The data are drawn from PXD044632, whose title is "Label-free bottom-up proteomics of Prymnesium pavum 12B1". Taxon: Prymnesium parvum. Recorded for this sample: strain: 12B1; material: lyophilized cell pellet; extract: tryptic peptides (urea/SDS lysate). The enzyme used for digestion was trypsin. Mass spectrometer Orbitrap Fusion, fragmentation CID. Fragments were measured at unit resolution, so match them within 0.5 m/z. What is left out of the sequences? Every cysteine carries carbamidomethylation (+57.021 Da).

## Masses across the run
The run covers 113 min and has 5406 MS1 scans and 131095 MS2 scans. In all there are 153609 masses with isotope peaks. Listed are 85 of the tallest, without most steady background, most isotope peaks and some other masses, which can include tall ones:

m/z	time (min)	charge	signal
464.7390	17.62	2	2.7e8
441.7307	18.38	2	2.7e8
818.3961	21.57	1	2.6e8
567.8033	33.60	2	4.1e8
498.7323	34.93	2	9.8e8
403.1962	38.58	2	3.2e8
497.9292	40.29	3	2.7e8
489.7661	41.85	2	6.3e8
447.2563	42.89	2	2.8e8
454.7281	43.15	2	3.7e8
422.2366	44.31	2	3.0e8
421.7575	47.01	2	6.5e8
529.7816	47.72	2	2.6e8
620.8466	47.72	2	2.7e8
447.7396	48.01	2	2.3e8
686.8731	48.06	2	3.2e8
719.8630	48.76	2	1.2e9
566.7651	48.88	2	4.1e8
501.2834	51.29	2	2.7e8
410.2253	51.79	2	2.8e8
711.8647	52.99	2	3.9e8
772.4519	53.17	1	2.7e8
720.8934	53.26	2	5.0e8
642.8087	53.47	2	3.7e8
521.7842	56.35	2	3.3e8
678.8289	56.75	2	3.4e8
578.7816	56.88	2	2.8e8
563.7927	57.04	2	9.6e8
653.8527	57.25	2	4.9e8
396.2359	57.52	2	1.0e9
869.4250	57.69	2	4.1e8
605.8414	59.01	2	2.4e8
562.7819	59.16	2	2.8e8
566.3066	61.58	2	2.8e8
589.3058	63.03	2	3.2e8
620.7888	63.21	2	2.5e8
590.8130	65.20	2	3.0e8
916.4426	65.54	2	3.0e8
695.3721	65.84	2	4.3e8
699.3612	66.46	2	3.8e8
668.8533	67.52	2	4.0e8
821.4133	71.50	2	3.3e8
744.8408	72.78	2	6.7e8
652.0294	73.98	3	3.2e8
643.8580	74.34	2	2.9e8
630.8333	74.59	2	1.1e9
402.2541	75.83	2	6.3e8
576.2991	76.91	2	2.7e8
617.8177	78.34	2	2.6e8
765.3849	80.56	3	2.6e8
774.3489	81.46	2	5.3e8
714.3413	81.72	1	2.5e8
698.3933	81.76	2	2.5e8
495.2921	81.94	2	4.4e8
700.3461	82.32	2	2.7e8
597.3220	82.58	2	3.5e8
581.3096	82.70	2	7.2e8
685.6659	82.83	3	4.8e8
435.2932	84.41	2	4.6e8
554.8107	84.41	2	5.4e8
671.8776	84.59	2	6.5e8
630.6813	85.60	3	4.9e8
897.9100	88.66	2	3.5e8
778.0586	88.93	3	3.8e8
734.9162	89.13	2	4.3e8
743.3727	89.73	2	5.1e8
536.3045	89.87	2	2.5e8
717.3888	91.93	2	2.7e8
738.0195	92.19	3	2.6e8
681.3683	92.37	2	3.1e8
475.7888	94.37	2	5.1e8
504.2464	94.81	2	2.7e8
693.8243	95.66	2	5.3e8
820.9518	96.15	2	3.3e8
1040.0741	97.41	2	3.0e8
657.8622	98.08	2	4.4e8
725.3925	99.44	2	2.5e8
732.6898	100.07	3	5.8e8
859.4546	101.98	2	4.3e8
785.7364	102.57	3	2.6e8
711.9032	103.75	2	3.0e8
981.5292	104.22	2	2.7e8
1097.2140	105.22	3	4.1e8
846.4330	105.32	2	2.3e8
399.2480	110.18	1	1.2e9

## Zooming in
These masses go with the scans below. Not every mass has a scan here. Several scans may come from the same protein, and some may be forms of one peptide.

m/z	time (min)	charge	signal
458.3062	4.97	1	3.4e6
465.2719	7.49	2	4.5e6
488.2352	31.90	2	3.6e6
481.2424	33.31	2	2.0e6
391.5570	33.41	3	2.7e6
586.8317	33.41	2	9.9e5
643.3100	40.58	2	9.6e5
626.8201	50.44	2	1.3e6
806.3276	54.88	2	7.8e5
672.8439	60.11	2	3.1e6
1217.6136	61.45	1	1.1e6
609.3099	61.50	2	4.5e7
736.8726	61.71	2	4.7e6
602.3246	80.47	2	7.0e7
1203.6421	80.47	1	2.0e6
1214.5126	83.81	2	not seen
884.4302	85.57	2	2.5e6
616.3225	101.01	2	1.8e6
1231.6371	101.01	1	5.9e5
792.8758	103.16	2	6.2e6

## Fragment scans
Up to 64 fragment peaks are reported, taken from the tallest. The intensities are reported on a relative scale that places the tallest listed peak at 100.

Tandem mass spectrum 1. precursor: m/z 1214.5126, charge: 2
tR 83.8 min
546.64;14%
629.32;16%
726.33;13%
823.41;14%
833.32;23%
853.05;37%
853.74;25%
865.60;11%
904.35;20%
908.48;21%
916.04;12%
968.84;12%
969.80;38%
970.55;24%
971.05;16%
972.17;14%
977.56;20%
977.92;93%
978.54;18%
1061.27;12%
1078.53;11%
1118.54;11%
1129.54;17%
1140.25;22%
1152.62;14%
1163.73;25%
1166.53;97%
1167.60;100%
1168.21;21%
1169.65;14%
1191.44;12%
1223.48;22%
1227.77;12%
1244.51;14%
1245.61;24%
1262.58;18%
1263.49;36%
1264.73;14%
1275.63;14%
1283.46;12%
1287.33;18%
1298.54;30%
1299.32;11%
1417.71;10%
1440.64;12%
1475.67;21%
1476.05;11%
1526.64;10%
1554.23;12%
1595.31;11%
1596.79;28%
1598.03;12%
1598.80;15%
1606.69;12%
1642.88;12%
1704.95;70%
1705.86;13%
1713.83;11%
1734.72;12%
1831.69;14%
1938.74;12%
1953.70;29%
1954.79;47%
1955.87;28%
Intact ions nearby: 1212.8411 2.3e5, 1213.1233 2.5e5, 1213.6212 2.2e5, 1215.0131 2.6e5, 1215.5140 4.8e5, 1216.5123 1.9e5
Fragment ions: 823.41: y7 | 1166.53: y10 | 1953.70: y19 | 977.56: y19++ | 629.32: b8 | 1262.58: b15 | 1244.51: b15-H2O
Shortlist: {"SASAASPGSGSEAAMPDMSEMSLEK": "toss-up"}

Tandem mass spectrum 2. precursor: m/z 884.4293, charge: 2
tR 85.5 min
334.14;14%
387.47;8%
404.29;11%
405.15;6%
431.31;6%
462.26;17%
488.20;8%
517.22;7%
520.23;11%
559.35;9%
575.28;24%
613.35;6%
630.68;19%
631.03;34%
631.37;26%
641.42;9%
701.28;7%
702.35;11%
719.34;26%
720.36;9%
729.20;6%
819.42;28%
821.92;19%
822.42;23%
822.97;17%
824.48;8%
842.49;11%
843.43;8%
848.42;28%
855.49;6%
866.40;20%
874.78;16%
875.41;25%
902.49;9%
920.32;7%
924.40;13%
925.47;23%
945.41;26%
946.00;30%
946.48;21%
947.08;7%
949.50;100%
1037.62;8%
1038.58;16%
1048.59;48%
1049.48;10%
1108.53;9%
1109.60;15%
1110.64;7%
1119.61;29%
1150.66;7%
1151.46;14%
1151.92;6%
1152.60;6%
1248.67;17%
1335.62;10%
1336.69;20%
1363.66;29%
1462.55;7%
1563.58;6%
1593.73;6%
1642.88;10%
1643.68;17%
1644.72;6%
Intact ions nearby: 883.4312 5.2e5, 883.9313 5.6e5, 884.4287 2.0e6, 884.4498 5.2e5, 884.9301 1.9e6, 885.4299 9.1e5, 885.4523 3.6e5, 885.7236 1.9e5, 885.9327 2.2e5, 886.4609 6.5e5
Fragment ions: 387.47: y3 | 488.20: y4 | 559.35: y5 | 719.34: y6 | 848.42: y7 | 949.50: y8 | 1048.59: y9 | 1119.61: y10 | 1248.67: y11 | 1363.66: y12 | 520.23: b5 | 720.36: b7 | 819.42: b8 | 920.32: b9 | 1593.73: b15 | 701.28: y6-H2O | 631.37: b6-H2O | 902.49: b9-H2O | 1462.55: b14-H2O | 702.35: b7-H2O or y6-NH3 | 875.41: parent-H2O++
Shortlist: {"LGAYDEAVTECATVLR": "near certain"}

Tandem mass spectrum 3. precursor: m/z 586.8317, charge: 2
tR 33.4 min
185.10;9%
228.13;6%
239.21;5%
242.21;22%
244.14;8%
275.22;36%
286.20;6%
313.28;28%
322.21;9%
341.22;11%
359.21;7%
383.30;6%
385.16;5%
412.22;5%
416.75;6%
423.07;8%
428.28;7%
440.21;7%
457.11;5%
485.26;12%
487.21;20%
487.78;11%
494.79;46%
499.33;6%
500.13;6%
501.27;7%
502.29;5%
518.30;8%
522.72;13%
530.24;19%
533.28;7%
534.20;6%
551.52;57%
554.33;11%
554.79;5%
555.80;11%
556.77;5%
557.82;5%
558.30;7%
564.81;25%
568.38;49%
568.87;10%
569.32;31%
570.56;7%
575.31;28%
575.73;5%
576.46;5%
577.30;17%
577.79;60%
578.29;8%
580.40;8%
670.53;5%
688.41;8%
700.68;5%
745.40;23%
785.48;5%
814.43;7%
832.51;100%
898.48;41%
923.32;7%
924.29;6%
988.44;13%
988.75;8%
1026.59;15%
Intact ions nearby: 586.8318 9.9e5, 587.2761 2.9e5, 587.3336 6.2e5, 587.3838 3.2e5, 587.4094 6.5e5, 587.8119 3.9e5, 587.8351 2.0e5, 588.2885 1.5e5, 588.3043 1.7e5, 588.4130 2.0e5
Fragment ions: 275.22: y2 | 518.30: y5 | 575.31: y6 | 688.41: y7 | 745.40: y8 | 832.51: y9 | 416.75: y9++ | 988.44: y11 | 494.79: y11++ | 530.24: y12++ | 185.10: b2 | 242.21: b3 | 341.22: b4 | 428.28: b5 | 485.26: b6 | 898.48: b11 | 1026.59: b12 | 501.27: y5-NH3 | 558.30: y6-NH3 | 814.43: y9-H2O | 580.40: b7-H2O | 313.28: a4 | 577.79: parent-H2O++
Shortlist: {"LAGVSGLGGADKK": "near certain"}

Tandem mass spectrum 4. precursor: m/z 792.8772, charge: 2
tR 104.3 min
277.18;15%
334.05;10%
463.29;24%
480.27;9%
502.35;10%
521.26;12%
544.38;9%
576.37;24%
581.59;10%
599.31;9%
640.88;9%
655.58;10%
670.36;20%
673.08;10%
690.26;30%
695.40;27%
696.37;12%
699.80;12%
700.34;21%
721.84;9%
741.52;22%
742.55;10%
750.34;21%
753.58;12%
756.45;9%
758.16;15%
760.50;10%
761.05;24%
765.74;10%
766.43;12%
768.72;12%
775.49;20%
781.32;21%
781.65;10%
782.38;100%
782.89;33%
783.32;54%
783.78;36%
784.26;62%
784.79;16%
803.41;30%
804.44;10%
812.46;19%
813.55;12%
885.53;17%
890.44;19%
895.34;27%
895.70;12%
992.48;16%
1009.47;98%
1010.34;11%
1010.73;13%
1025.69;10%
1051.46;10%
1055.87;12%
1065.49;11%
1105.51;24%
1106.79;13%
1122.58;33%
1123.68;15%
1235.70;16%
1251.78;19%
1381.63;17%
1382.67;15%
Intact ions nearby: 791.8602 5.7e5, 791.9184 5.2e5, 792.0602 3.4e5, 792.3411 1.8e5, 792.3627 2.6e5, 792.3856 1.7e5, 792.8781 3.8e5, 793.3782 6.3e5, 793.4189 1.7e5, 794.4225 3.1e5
Fragment ions: 480.27: y4 | 695.40: y6 | 782.38: y7 | 895.34: y8 | 1009.47: y9 | 1122.58: y10 | 1251.78: y11 | 334.05: b3 | 463.29: b4 | 576.37: b5 | 690.26: b6 | 803.41: b7 | 890.44: b8 | 1105.51: b10 | 1381.63: b12 | 992.48: y9-NH3 | 784.26: parent-H2O++ | 696.37: y6 isotope | 804.44: b7 isotope | 1010.34: y9 isotope | 1123.68: y10 isotope | 1382.67: b12 isotope
Shortlist: {"DAFELNLSNTFEGK": "near certain"}

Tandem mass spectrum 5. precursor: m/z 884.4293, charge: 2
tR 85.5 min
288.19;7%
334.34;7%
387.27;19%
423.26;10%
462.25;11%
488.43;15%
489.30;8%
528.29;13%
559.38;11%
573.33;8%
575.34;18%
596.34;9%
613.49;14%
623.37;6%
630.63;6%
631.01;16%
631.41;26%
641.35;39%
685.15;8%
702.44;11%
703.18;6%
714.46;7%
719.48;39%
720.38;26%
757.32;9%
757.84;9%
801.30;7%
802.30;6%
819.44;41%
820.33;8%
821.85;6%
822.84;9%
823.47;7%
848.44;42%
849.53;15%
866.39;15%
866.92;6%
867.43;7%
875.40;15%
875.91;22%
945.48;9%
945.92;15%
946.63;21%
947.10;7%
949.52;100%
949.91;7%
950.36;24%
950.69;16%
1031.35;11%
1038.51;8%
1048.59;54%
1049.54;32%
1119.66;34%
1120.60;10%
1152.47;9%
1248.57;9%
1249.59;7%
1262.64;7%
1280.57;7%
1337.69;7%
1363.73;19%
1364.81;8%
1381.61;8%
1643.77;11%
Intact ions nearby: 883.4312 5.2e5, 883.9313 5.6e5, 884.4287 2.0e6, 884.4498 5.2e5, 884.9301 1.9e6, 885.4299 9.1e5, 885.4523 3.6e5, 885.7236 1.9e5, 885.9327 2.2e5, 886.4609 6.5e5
The same precursor as scan 2 and at about the same time. Shared peaks include that scan's y5, y6, y7, y8, y9, y10, y11 and y12.
Fragment ions: 288.19: y2 | 488.43: y4 | 559.38: y5 | 719.48: y6 | 848.44: y7 | 949.52: y8 | 1048.59: y9 | 1119.66: y10 | 1248.57: y11 | 1363.73: y12 | 720.38: b7 | 819.44: b8 | 1280.57: b12 | 1381.61: b13 | 631.41: b6-H2O | 801.30: b8-H2O | 1262.64: b12-H2O | 387.27: b4-H2O or y3 | 702.44: y6-NH3 or b7-H2O | 875.40: parent-H2O++ | 820.33: b8 isotope | 849.53: y7 isotope | 1120.60: y10 isotope | 1249.59: y11 isotope | 1364.81: y12 isotope
Shortlist: {"LGAYDEAVTECATVLR": "near certain"}

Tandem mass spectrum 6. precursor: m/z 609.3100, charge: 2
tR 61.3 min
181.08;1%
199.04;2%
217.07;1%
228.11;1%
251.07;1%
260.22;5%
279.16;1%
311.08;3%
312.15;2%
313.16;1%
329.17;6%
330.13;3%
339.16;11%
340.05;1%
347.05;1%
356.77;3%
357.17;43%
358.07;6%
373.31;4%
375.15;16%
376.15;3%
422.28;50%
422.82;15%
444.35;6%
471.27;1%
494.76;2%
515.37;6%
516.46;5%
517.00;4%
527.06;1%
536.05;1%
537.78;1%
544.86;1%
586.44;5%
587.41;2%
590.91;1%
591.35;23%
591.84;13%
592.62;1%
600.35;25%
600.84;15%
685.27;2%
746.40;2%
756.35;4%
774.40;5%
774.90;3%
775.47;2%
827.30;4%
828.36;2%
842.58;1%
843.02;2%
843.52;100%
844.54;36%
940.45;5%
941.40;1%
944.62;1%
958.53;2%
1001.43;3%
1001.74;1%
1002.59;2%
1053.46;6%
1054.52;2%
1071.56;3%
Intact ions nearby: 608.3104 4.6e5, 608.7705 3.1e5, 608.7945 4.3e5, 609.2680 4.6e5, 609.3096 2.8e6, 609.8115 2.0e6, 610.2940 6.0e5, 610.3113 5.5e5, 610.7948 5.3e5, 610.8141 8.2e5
Fragment ions: 260.22: y2 | 373.31: y3 | 444.35: y4 | 515.37: y5 | 586.44: y6 | 843.52: y8 | 422.28: y8++ | 1001.43: y10 | 375.15: b4 | 774.40: b8 | 357.17: b4-H2O | 685.27: b7-H2O | 756.35: b8-H2O | 827.30: b9-H2O | 940.45: b10-H2O | 1053.46: b11-H2O | 600.35: parent-H2O++ | 358.07: b4-H2O isotope | 376.15: b4 isotope | 587.41: y6 isotope | 828.36: b9-H2O isotope | 844.54: y8 isotope | 941.40: b10-H2O isotope | 1054.52: b11-H2O isotope
Shortlist: {"ESGTPCAAALLK": "near certain"}

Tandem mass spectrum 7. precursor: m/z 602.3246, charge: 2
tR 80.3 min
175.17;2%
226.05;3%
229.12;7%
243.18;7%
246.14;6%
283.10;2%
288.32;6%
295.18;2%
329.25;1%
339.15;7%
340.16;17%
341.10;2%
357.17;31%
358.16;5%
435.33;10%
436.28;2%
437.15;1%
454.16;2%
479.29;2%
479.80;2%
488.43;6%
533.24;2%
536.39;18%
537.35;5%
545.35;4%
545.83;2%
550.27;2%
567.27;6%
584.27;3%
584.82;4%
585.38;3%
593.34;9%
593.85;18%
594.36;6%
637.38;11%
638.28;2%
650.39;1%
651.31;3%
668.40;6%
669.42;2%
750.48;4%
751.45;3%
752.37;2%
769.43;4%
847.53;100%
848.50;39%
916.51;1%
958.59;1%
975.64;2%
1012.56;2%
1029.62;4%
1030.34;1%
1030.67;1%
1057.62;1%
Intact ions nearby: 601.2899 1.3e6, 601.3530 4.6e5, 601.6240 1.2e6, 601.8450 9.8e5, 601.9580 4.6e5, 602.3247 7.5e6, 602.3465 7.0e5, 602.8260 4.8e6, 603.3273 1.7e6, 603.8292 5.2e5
Fragment ions: 175.17: y1 | 288.32: y2 | 435.33: y3 | 536.39: y4 | 637.38: y5 | 750.48: y6 | 847.53: y7 | 488.43: y8++ | 545.35: y9++ | 229.12: b3 | 357.17: b4 | 567.27: b6 | 668.40: b7 | 769.43: b8 | 916.51: b9 | 1029.62: b10 | 339.15: b4-H2O | 340.16: b4-NH3 | 550.27: b6-NH3 | 650.39: b7-H2O | 651.31: b7-NH3 | 1012.56: b10-NH3 | 593.34: parent-H2O++ | 358.16: b4 isotope | 537.35: y4 isotope | 638.28: y5 isotope | 669.42: b7 isotope | 848.50: y7 isotope
Shortlist: {"GGNQPLTTFLR": "near certain"}

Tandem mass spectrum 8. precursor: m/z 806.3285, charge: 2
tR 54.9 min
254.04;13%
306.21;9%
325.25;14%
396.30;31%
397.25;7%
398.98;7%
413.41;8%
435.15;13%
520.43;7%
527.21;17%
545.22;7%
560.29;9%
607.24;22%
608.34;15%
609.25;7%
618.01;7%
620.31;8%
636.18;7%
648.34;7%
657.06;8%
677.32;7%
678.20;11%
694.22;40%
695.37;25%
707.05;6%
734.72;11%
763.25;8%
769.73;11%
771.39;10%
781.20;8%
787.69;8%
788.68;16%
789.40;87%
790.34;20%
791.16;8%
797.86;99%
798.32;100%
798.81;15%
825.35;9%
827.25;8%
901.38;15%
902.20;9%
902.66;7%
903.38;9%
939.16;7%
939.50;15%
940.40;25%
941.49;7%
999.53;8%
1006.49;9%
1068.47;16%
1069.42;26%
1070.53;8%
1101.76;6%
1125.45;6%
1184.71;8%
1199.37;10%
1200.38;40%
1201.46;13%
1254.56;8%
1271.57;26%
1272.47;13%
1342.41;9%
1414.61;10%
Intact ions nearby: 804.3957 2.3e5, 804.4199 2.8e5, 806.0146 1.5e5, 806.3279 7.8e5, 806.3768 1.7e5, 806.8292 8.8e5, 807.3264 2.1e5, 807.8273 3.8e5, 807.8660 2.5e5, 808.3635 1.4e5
Fragment ions: 306.21: y2 | 435.15: y3 | 607.24: y5 | 694.22: y6 | 825.35: y7 | 939.50: y8 | 1068.47: y9 | 1199.37: y10 | 707.05: y13++ | 677.32: y6-NH3 | 254.04: b3-NH3 | 325.25: b4-NH3 | 396.30: b5-NH3 | 527.21: b6-NH3 | 901.38: b9-NH3 | 397.25: b5-NH3 isotope | 902.20: b9-NH3 isotope
Shortlist: {"QAAAAMENMSGDEMR": "near certain"}

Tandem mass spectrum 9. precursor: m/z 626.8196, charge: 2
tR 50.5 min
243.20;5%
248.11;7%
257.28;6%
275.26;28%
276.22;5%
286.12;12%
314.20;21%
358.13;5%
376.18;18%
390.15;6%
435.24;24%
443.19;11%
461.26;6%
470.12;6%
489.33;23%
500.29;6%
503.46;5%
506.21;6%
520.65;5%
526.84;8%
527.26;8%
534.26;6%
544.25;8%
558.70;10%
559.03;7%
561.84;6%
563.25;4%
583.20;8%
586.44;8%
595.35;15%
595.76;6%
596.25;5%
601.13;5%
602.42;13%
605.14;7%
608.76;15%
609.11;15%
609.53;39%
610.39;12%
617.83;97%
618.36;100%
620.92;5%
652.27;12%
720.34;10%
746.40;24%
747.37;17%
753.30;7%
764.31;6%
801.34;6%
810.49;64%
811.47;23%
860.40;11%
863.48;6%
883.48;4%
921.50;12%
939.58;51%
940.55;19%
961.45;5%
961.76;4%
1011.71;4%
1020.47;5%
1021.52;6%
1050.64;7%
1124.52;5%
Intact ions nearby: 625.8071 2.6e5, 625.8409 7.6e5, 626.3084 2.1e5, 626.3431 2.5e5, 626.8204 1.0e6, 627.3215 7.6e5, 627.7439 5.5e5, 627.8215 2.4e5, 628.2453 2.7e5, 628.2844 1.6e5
Fragment ions: 248.11: y2 | 376.18: y3 | 489.33: y4 | 602.42: y5 | 961.45: y8 | 1124.52: y9 | 764.31: b6 | 358.13: y3-H2O | 275.26: b2-NH3 | 435.24: b3-NH3 | 506.21: b4-NH3 | 746.40: b6-H2O | 860.40: b7-NH3 | 617.83: parent-H2O++
Shortlist: {"QYCAQLIQTK": "very likely"}

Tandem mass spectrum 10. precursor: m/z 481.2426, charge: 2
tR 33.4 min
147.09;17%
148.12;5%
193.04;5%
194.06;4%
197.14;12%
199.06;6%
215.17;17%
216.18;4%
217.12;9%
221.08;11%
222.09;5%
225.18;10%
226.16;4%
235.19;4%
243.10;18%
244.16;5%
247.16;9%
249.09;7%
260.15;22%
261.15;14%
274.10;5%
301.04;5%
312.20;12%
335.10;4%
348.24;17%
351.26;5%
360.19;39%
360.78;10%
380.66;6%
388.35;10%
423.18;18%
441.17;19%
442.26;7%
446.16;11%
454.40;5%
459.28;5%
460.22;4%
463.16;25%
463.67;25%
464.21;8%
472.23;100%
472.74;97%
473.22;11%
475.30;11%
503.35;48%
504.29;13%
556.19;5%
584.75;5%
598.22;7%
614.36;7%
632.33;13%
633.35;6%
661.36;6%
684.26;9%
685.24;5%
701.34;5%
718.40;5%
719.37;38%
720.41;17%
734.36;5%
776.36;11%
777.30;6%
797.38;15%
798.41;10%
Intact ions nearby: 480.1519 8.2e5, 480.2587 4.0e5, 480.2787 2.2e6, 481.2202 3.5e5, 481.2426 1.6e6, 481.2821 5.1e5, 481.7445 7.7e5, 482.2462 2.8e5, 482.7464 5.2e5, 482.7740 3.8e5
Fragment ions: 147.09: y1 | 260.15: y2 | 388.35: y3 | 503.35: y4 | 632.33: y5 | 719.37: y6 | 360.19: y6++ | 243.10: b2 | 459.28: b4 | 614.36: y5-H2O | 701.34: y6-H2O | 225.18: b2-H2O | 312.20: b3-H2O | 441.17: b4-H2O | 556.19: b5-H2O | 684.26: b6-H2O | 797.38: b7-H2O | 215.17: a2 | 472.23: parent-H2O++ | 442.26: b4-H2O isotope | 504.29: y4 isotope | 633.35: y5 isotope | 720.41: y6 isotope | 798.41: b7-H2O isotope
Shortlist: {"EISEDQLK": "near certain"}

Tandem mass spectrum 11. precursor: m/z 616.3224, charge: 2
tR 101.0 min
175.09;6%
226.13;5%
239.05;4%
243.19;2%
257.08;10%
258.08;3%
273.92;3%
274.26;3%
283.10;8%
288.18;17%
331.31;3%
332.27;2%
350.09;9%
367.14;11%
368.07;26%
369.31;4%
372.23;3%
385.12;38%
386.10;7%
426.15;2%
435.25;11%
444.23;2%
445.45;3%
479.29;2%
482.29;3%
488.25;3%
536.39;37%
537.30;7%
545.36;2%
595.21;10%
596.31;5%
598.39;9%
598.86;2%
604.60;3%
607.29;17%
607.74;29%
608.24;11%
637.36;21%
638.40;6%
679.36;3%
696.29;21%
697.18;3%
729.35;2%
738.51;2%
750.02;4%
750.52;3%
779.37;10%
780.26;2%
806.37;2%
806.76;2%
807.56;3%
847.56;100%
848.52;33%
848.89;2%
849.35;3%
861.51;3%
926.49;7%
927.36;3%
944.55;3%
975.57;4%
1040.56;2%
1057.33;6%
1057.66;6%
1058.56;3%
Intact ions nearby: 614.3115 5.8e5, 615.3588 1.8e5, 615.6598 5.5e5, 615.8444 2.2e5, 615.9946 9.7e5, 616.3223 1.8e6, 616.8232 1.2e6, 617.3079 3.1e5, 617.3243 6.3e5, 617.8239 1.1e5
Relative to scan 7, this peptide measures about 28.00 Da heavier. The peaks in common include that scan's y2, y3, y4, y5, y6, y7, y8++ and y9++. Moved by the same mass: scan 7's b3 to 257.08, b4 to 385.12, b6 to 595.21, b7 to 696.29, b9 to 944.55.
Fragment ions: 175.09: y1 | 288.18: y2 | 435.25: y3 | 536.39: y4 | 637.36: y5 | 750.52: y6 | 847.56: y7 | 975.57: y8 | 488.25: y8++ | 545.36: y9++ | 257.08: b3 | 385.12: b4 | 482.29: b5 | 595.21: b6 | 696.29: b7 | 944.55: b9 | 1057.66: b10 | 239.05: b3-H2O | 367.14: b4-H2O | 368.07: b4-NH3 | 679.36: b7-NH3 | 779.37: b8-H2O | 926.49: b9-H2O | 1040.56: b10-NH3 | 607.29: parent-H2O++ | 386.10: b4 isotope | 537.30: y4 isotope | 596.31: b6 isotope | 638.40: y5 isotope | 697.18: b7 isotope | 848.52: y7 isotope | 1058.56: b10 isotope
Shortlist: {"[Formyl]-GGNQPLTTFLR": "very likely"}

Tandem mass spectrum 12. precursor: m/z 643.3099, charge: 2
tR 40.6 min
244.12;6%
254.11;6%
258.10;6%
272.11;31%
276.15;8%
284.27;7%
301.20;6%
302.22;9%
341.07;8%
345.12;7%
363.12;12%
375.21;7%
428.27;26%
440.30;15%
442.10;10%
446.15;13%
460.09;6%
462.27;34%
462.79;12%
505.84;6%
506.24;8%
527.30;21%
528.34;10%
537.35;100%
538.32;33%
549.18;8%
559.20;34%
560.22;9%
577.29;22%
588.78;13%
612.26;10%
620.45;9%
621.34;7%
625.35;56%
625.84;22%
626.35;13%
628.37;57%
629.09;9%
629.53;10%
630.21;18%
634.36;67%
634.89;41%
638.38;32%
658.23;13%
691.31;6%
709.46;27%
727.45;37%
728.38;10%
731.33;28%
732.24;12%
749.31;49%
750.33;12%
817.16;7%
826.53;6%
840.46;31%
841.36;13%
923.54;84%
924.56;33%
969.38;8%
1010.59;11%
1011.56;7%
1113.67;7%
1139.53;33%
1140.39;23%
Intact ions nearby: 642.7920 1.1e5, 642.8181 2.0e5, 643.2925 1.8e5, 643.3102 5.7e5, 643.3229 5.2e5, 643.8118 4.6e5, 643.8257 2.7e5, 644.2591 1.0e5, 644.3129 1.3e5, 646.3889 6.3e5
Fragment ions: 709.46: y7 | 1010.59: y10 | 505.84: y10++ | 276.15: b2 | 462.27: b4 | 577.29: b5 | 428.27: y5-NH3 | 691.31: y7-H2O | 258.10: b2-H2O | 559.20: b5-H2O | 549.18: a5 | 634.36: parent-H2O++ | 1011.56: y10 isotope
Shortlist: {"FKEGDYTAAAGR": "long shot"}

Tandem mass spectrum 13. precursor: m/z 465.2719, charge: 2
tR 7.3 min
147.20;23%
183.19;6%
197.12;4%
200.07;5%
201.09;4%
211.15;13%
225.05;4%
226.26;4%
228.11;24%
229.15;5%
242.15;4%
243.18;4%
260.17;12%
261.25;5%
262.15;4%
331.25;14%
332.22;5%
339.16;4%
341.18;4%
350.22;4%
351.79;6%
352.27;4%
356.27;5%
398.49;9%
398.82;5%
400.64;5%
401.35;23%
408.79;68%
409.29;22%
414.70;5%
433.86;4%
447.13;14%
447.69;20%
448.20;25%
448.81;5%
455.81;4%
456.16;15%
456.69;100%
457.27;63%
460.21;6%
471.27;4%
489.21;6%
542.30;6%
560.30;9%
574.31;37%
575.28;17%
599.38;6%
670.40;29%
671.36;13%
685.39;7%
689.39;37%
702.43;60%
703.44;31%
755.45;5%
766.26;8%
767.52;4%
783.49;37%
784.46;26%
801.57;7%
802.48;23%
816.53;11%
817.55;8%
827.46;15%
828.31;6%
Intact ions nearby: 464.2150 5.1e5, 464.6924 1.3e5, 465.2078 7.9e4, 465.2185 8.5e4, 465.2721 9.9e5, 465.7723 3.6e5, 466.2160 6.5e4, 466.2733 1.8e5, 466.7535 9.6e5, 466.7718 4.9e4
Fragment ions: 147.20: y1 | 260.17: y2 | 331.25: y3 | 460.21: y4 | 574.31: y5 | 702.43: y6 | 351.79: y6++ | 816.53: y7 | 408.79: y7++ | 228.11: b2 | 356.27: b3 | 599.38: b5 | 670.40: b6 | 783.49: b7 | 242.15: y2-H2O | 685.39: y6-NH3 | 211.15: b2-NH3 | 339.16: b3-NH3 | 200.07: a2 | 755.45: a7 | 456.69: parent-H2O++ | 575.28: y5 isotope | 671.36: b6 isotope | 703.44: y6 isotope
Shortlist: {"INKNEALK": "near certain"}

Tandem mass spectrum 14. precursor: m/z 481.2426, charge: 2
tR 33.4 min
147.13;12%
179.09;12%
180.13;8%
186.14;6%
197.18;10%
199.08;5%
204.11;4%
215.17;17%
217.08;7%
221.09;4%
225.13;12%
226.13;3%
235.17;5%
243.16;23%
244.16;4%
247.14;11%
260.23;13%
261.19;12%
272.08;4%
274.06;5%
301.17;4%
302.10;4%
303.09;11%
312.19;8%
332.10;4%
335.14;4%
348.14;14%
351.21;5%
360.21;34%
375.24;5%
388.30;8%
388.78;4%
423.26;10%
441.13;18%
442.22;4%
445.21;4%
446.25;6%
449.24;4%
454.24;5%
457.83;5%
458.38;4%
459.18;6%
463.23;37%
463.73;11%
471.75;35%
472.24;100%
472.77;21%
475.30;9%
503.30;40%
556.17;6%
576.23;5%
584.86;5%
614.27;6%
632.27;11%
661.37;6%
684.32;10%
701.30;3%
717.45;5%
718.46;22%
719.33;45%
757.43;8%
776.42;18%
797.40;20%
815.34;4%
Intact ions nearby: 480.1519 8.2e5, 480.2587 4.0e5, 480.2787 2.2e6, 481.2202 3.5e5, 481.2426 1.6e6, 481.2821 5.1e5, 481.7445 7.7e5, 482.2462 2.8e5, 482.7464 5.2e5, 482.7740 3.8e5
Same precursor as scan 10 and at about the same time. Shared peaks include scan 10's b4, y1, y2, y3, y4, y5, y6 and y6++.
Fragment ions: 147.13: y1 | 260.23: y2 | 388.30: y3 | 503.30: y4 | 632.27: y5 | 719.33: y6 | 360.21: y6++ | 243.16: b2 | 459.18: b4 | 815.34: b7 | 614.27: y5-H2O | 701.30: y6-H2O | 225.13: b2-H2O | 312.19: b3-H2O | 441.13: b4-H2O | 556.17: b5-H2O | 684.32: b6-H2O | 797.40: b7-H2O | 215.17: a2 | 472.24: parent-H2O++ | 442.22: b4-H2O isotope
Shortlist: {"EISEDQLK": "near certain"}

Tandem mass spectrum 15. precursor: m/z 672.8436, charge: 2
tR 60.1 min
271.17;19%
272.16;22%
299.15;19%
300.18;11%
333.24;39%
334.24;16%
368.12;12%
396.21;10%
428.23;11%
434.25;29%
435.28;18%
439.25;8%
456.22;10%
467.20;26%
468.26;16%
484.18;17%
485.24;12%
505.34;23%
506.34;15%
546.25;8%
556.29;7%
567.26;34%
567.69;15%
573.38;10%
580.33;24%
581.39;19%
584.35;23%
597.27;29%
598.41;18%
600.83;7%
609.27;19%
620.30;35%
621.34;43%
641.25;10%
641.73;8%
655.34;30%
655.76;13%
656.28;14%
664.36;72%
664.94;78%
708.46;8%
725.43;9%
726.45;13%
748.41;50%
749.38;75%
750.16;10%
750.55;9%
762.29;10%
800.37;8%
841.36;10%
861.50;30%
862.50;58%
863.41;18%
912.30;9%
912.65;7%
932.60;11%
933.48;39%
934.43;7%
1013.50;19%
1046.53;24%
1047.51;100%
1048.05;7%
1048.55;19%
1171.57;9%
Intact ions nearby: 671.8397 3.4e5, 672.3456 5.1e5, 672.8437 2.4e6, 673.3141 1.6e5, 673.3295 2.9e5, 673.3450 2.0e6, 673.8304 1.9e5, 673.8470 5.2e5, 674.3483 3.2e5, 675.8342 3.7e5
Fragment ions: 333.24: y3 | 434.25: y4 | 505.34: y5 | 620.30: y6 | 748.41: y7 | 861.50: y8 | 932.60: y9 | 1046.53: y10 | 299.15: b4 | 484.18: b6 | 597.27: b7 | 725.43: b8 | 396.21: b5-NH3 | 467.20: b6-NH3 | 708.46: b8-NH3 | 271.17: a4 | 456.22: a6 | 580.33: b7-NH3 or y11++
Shortlist: {"GAGINALQDATGTR": "near certain"}

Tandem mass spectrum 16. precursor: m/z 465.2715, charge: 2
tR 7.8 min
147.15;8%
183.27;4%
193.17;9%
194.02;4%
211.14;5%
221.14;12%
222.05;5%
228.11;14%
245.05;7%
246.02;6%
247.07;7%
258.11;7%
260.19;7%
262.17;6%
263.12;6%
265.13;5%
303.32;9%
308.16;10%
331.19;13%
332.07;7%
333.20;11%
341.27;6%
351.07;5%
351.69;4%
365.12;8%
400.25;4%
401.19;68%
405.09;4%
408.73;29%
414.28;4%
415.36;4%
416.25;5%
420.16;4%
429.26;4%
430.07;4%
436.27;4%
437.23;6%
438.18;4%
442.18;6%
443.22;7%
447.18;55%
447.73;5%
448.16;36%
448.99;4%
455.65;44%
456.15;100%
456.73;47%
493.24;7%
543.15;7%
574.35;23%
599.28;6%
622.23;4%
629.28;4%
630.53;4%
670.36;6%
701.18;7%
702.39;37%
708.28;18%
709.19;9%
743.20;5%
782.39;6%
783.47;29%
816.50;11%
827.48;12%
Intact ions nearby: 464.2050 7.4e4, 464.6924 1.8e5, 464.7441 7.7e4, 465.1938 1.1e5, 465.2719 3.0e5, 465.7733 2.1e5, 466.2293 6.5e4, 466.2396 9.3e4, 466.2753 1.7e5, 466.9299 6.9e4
The same precursor as scan 13. The peaks in common include that scan's b7, y1, y2, y3, y5, y6, y7 and y7++.
Fragment ions: 147.15: y1 | 260.19: y2 | 331.19: y3 | 574.35: y5 | 702.39: y6 | 816.50: y7 | 408.73: y7++ | 228.11: b2 | 599.28: b5 | 670.36: b6 | 783.47: b7 | 211.14: b2-NH3 | 456.15: parent-H2O++
Shortlist: {"INKNEALK": "near certain"}

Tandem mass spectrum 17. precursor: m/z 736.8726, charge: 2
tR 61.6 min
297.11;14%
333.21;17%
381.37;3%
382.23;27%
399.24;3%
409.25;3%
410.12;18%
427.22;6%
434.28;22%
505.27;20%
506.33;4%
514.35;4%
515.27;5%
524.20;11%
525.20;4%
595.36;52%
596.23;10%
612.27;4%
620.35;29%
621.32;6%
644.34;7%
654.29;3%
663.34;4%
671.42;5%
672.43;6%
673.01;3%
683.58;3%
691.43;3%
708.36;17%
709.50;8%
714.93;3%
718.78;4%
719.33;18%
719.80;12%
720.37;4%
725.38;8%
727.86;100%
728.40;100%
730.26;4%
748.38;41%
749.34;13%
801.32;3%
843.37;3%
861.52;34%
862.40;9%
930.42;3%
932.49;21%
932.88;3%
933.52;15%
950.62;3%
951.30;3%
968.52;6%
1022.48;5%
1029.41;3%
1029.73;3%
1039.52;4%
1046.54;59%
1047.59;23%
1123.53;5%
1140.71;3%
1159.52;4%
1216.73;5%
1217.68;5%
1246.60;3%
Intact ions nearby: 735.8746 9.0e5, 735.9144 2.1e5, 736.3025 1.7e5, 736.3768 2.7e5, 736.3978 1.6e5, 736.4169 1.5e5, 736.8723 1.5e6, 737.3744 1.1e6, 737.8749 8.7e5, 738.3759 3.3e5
Relative to scan 15, this peptide measures about 128.06 Da heavier. Recurring here: scan 15's y3, y4, y5, y6, y7, y8, y9 and y10. Shifted by that mass: scan 15's b4 to 427.22 (b5 here), b6 to 612.27 (b7 here), b7 to 725.38 (b8 here).
Fragment ions: 333.21: y3 | 434.28: y4 | 505.27: y5 | 620.35: y6 | 748.38: y7 | 861.52: y8 | 932.49: y9 | 1046.54: y10 | 1216.73: y12 | 644.34: y13++ | 673.01: y14++ | 427.22: b5 | 612.27: b7 | 725.38: b8 | 968.52: b10 | 1039.52: b11 | 1140.71: b12 | 843.37: y8-H2O | 297.11: b4-NH3 | 409.25: b5-H2O | 410.12: b5-NH3 | 524.20: b6-NH3 | 595.36: b7-NH3 | 708.36: b8-NH3 | 950.62: b10-H2O | 1022.48: b11-NH3 | 1123.53: b12-NH3 | 399.24: a5 | 727.86: parent-H2O++ | 506.33: y5 isotope | 525.20: b6-NH3 isotope | 596.23: b7-NH3 isotope | 621.32: y6 isotope | 709.50: b8-NH3 isotope | 749.34: y7 isotope | 862.40: y8 isotope | 1047.59: y10 isotope
Shortlist: {"QGAGINALQDATGTR": "near certain"}

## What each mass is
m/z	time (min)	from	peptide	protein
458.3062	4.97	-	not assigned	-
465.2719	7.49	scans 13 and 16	INKNEALK	60S ribosomal protein L21 (A0AB34JQV8)
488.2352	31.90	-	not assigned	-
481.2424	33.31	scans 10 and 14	EISEDQLK	Uncharacterized protein (A0AB34J0Z0)
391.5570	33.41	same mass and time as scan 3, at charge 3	LAGVSGLGGADKK	Uncharacterized protein (A0AB34J0Z0)
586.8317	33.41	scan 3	LAGVSGLGGADKK	Uncharacterized protein (A0AB34J0Z0)
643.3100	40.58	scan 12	FKEGDYTAAAGR (only a guess)	Uncharacterized protein (A0AB34J0Z0), if the peptide is right
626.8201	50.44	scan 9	QYCAQLIQTK	K Homology domain-containing protein (A0AB34IRI1)
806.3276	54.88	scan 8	QAAAAMENMSGDEMR	Uncharacterized protein (A0AB34J0Z0)
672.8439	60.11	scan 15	GAGINALQDATGTR	K Homology domain-containing protein (A0AB34IRI1)
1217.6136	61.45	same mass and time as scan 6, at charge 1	ESGTPCAAALLK	60S ribosomal protein L21 (A0AB34JQV8)
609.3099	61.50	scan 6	ESGTPCAAALLK	60S ribosomal protein L21 (A0AB34JQV8)
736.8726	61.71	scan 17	QGAGINALQDATGTR	K Homology domain-containing protein (A0AB34IRI1)
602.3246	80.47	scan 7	GGNQPLTTFLR	60S ribosomal protein L21 (A0AB34JQV8)
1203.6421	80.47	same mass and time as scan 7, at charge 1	GGNQPLTTFLR	60S ribosomal protein L21 (A0AB34JQV8)
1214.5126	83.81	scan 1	SASAASPGSGSEAAMPDMSEMSLEK (uncertain)	Uncharacterized protein (A0AB34J0Z0), if the peptide is right
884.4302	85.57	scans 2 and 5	LGAYDEAVTECATVLR	Uncharacterized protein (A0AB34J0Z0)
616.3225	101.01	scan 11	[Formyl]-GGNQPLTTFLR	60S ribosomal protein L21 (A0AB34JQV8)
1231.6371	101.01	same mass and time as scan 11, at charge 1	[Formyl]-GGNQPLTTFLR	60S ribosomal protein L21 (A0AB34JQV8)
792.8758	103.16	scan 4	DAFELNLSNTFEGK	60S ribosomal protein L21 (A0AB34JQV8)

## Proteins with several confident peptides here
- Scans 2, 3, 5, 8, 10 and 14: 4 peptides of Uncharacterized protein (AB1Y20_006660, A0AB34J0Z0). These scans cover residues 56-70, 148-160, 180-195 and 417-424 of its 494 residues. Scans 1 and 12 may belong here too.
- Scans 4, 6, 7, 11, 13 and 16: 4 peptides of 60S ribosomal protein L21 (AB1Y20_018162, A0AB34JQV8). These scans cover residues 39-49, 126-133, 138-149 and 157-170 of its 190 residues.
- Scans 9, 15 and 17: 3 peptides of K Homology domain-containing protein (AB1Y20_010444, A0AB34IRI1). These scans cover residues 24-37, 234-248 and 276-285 of its 461 residues.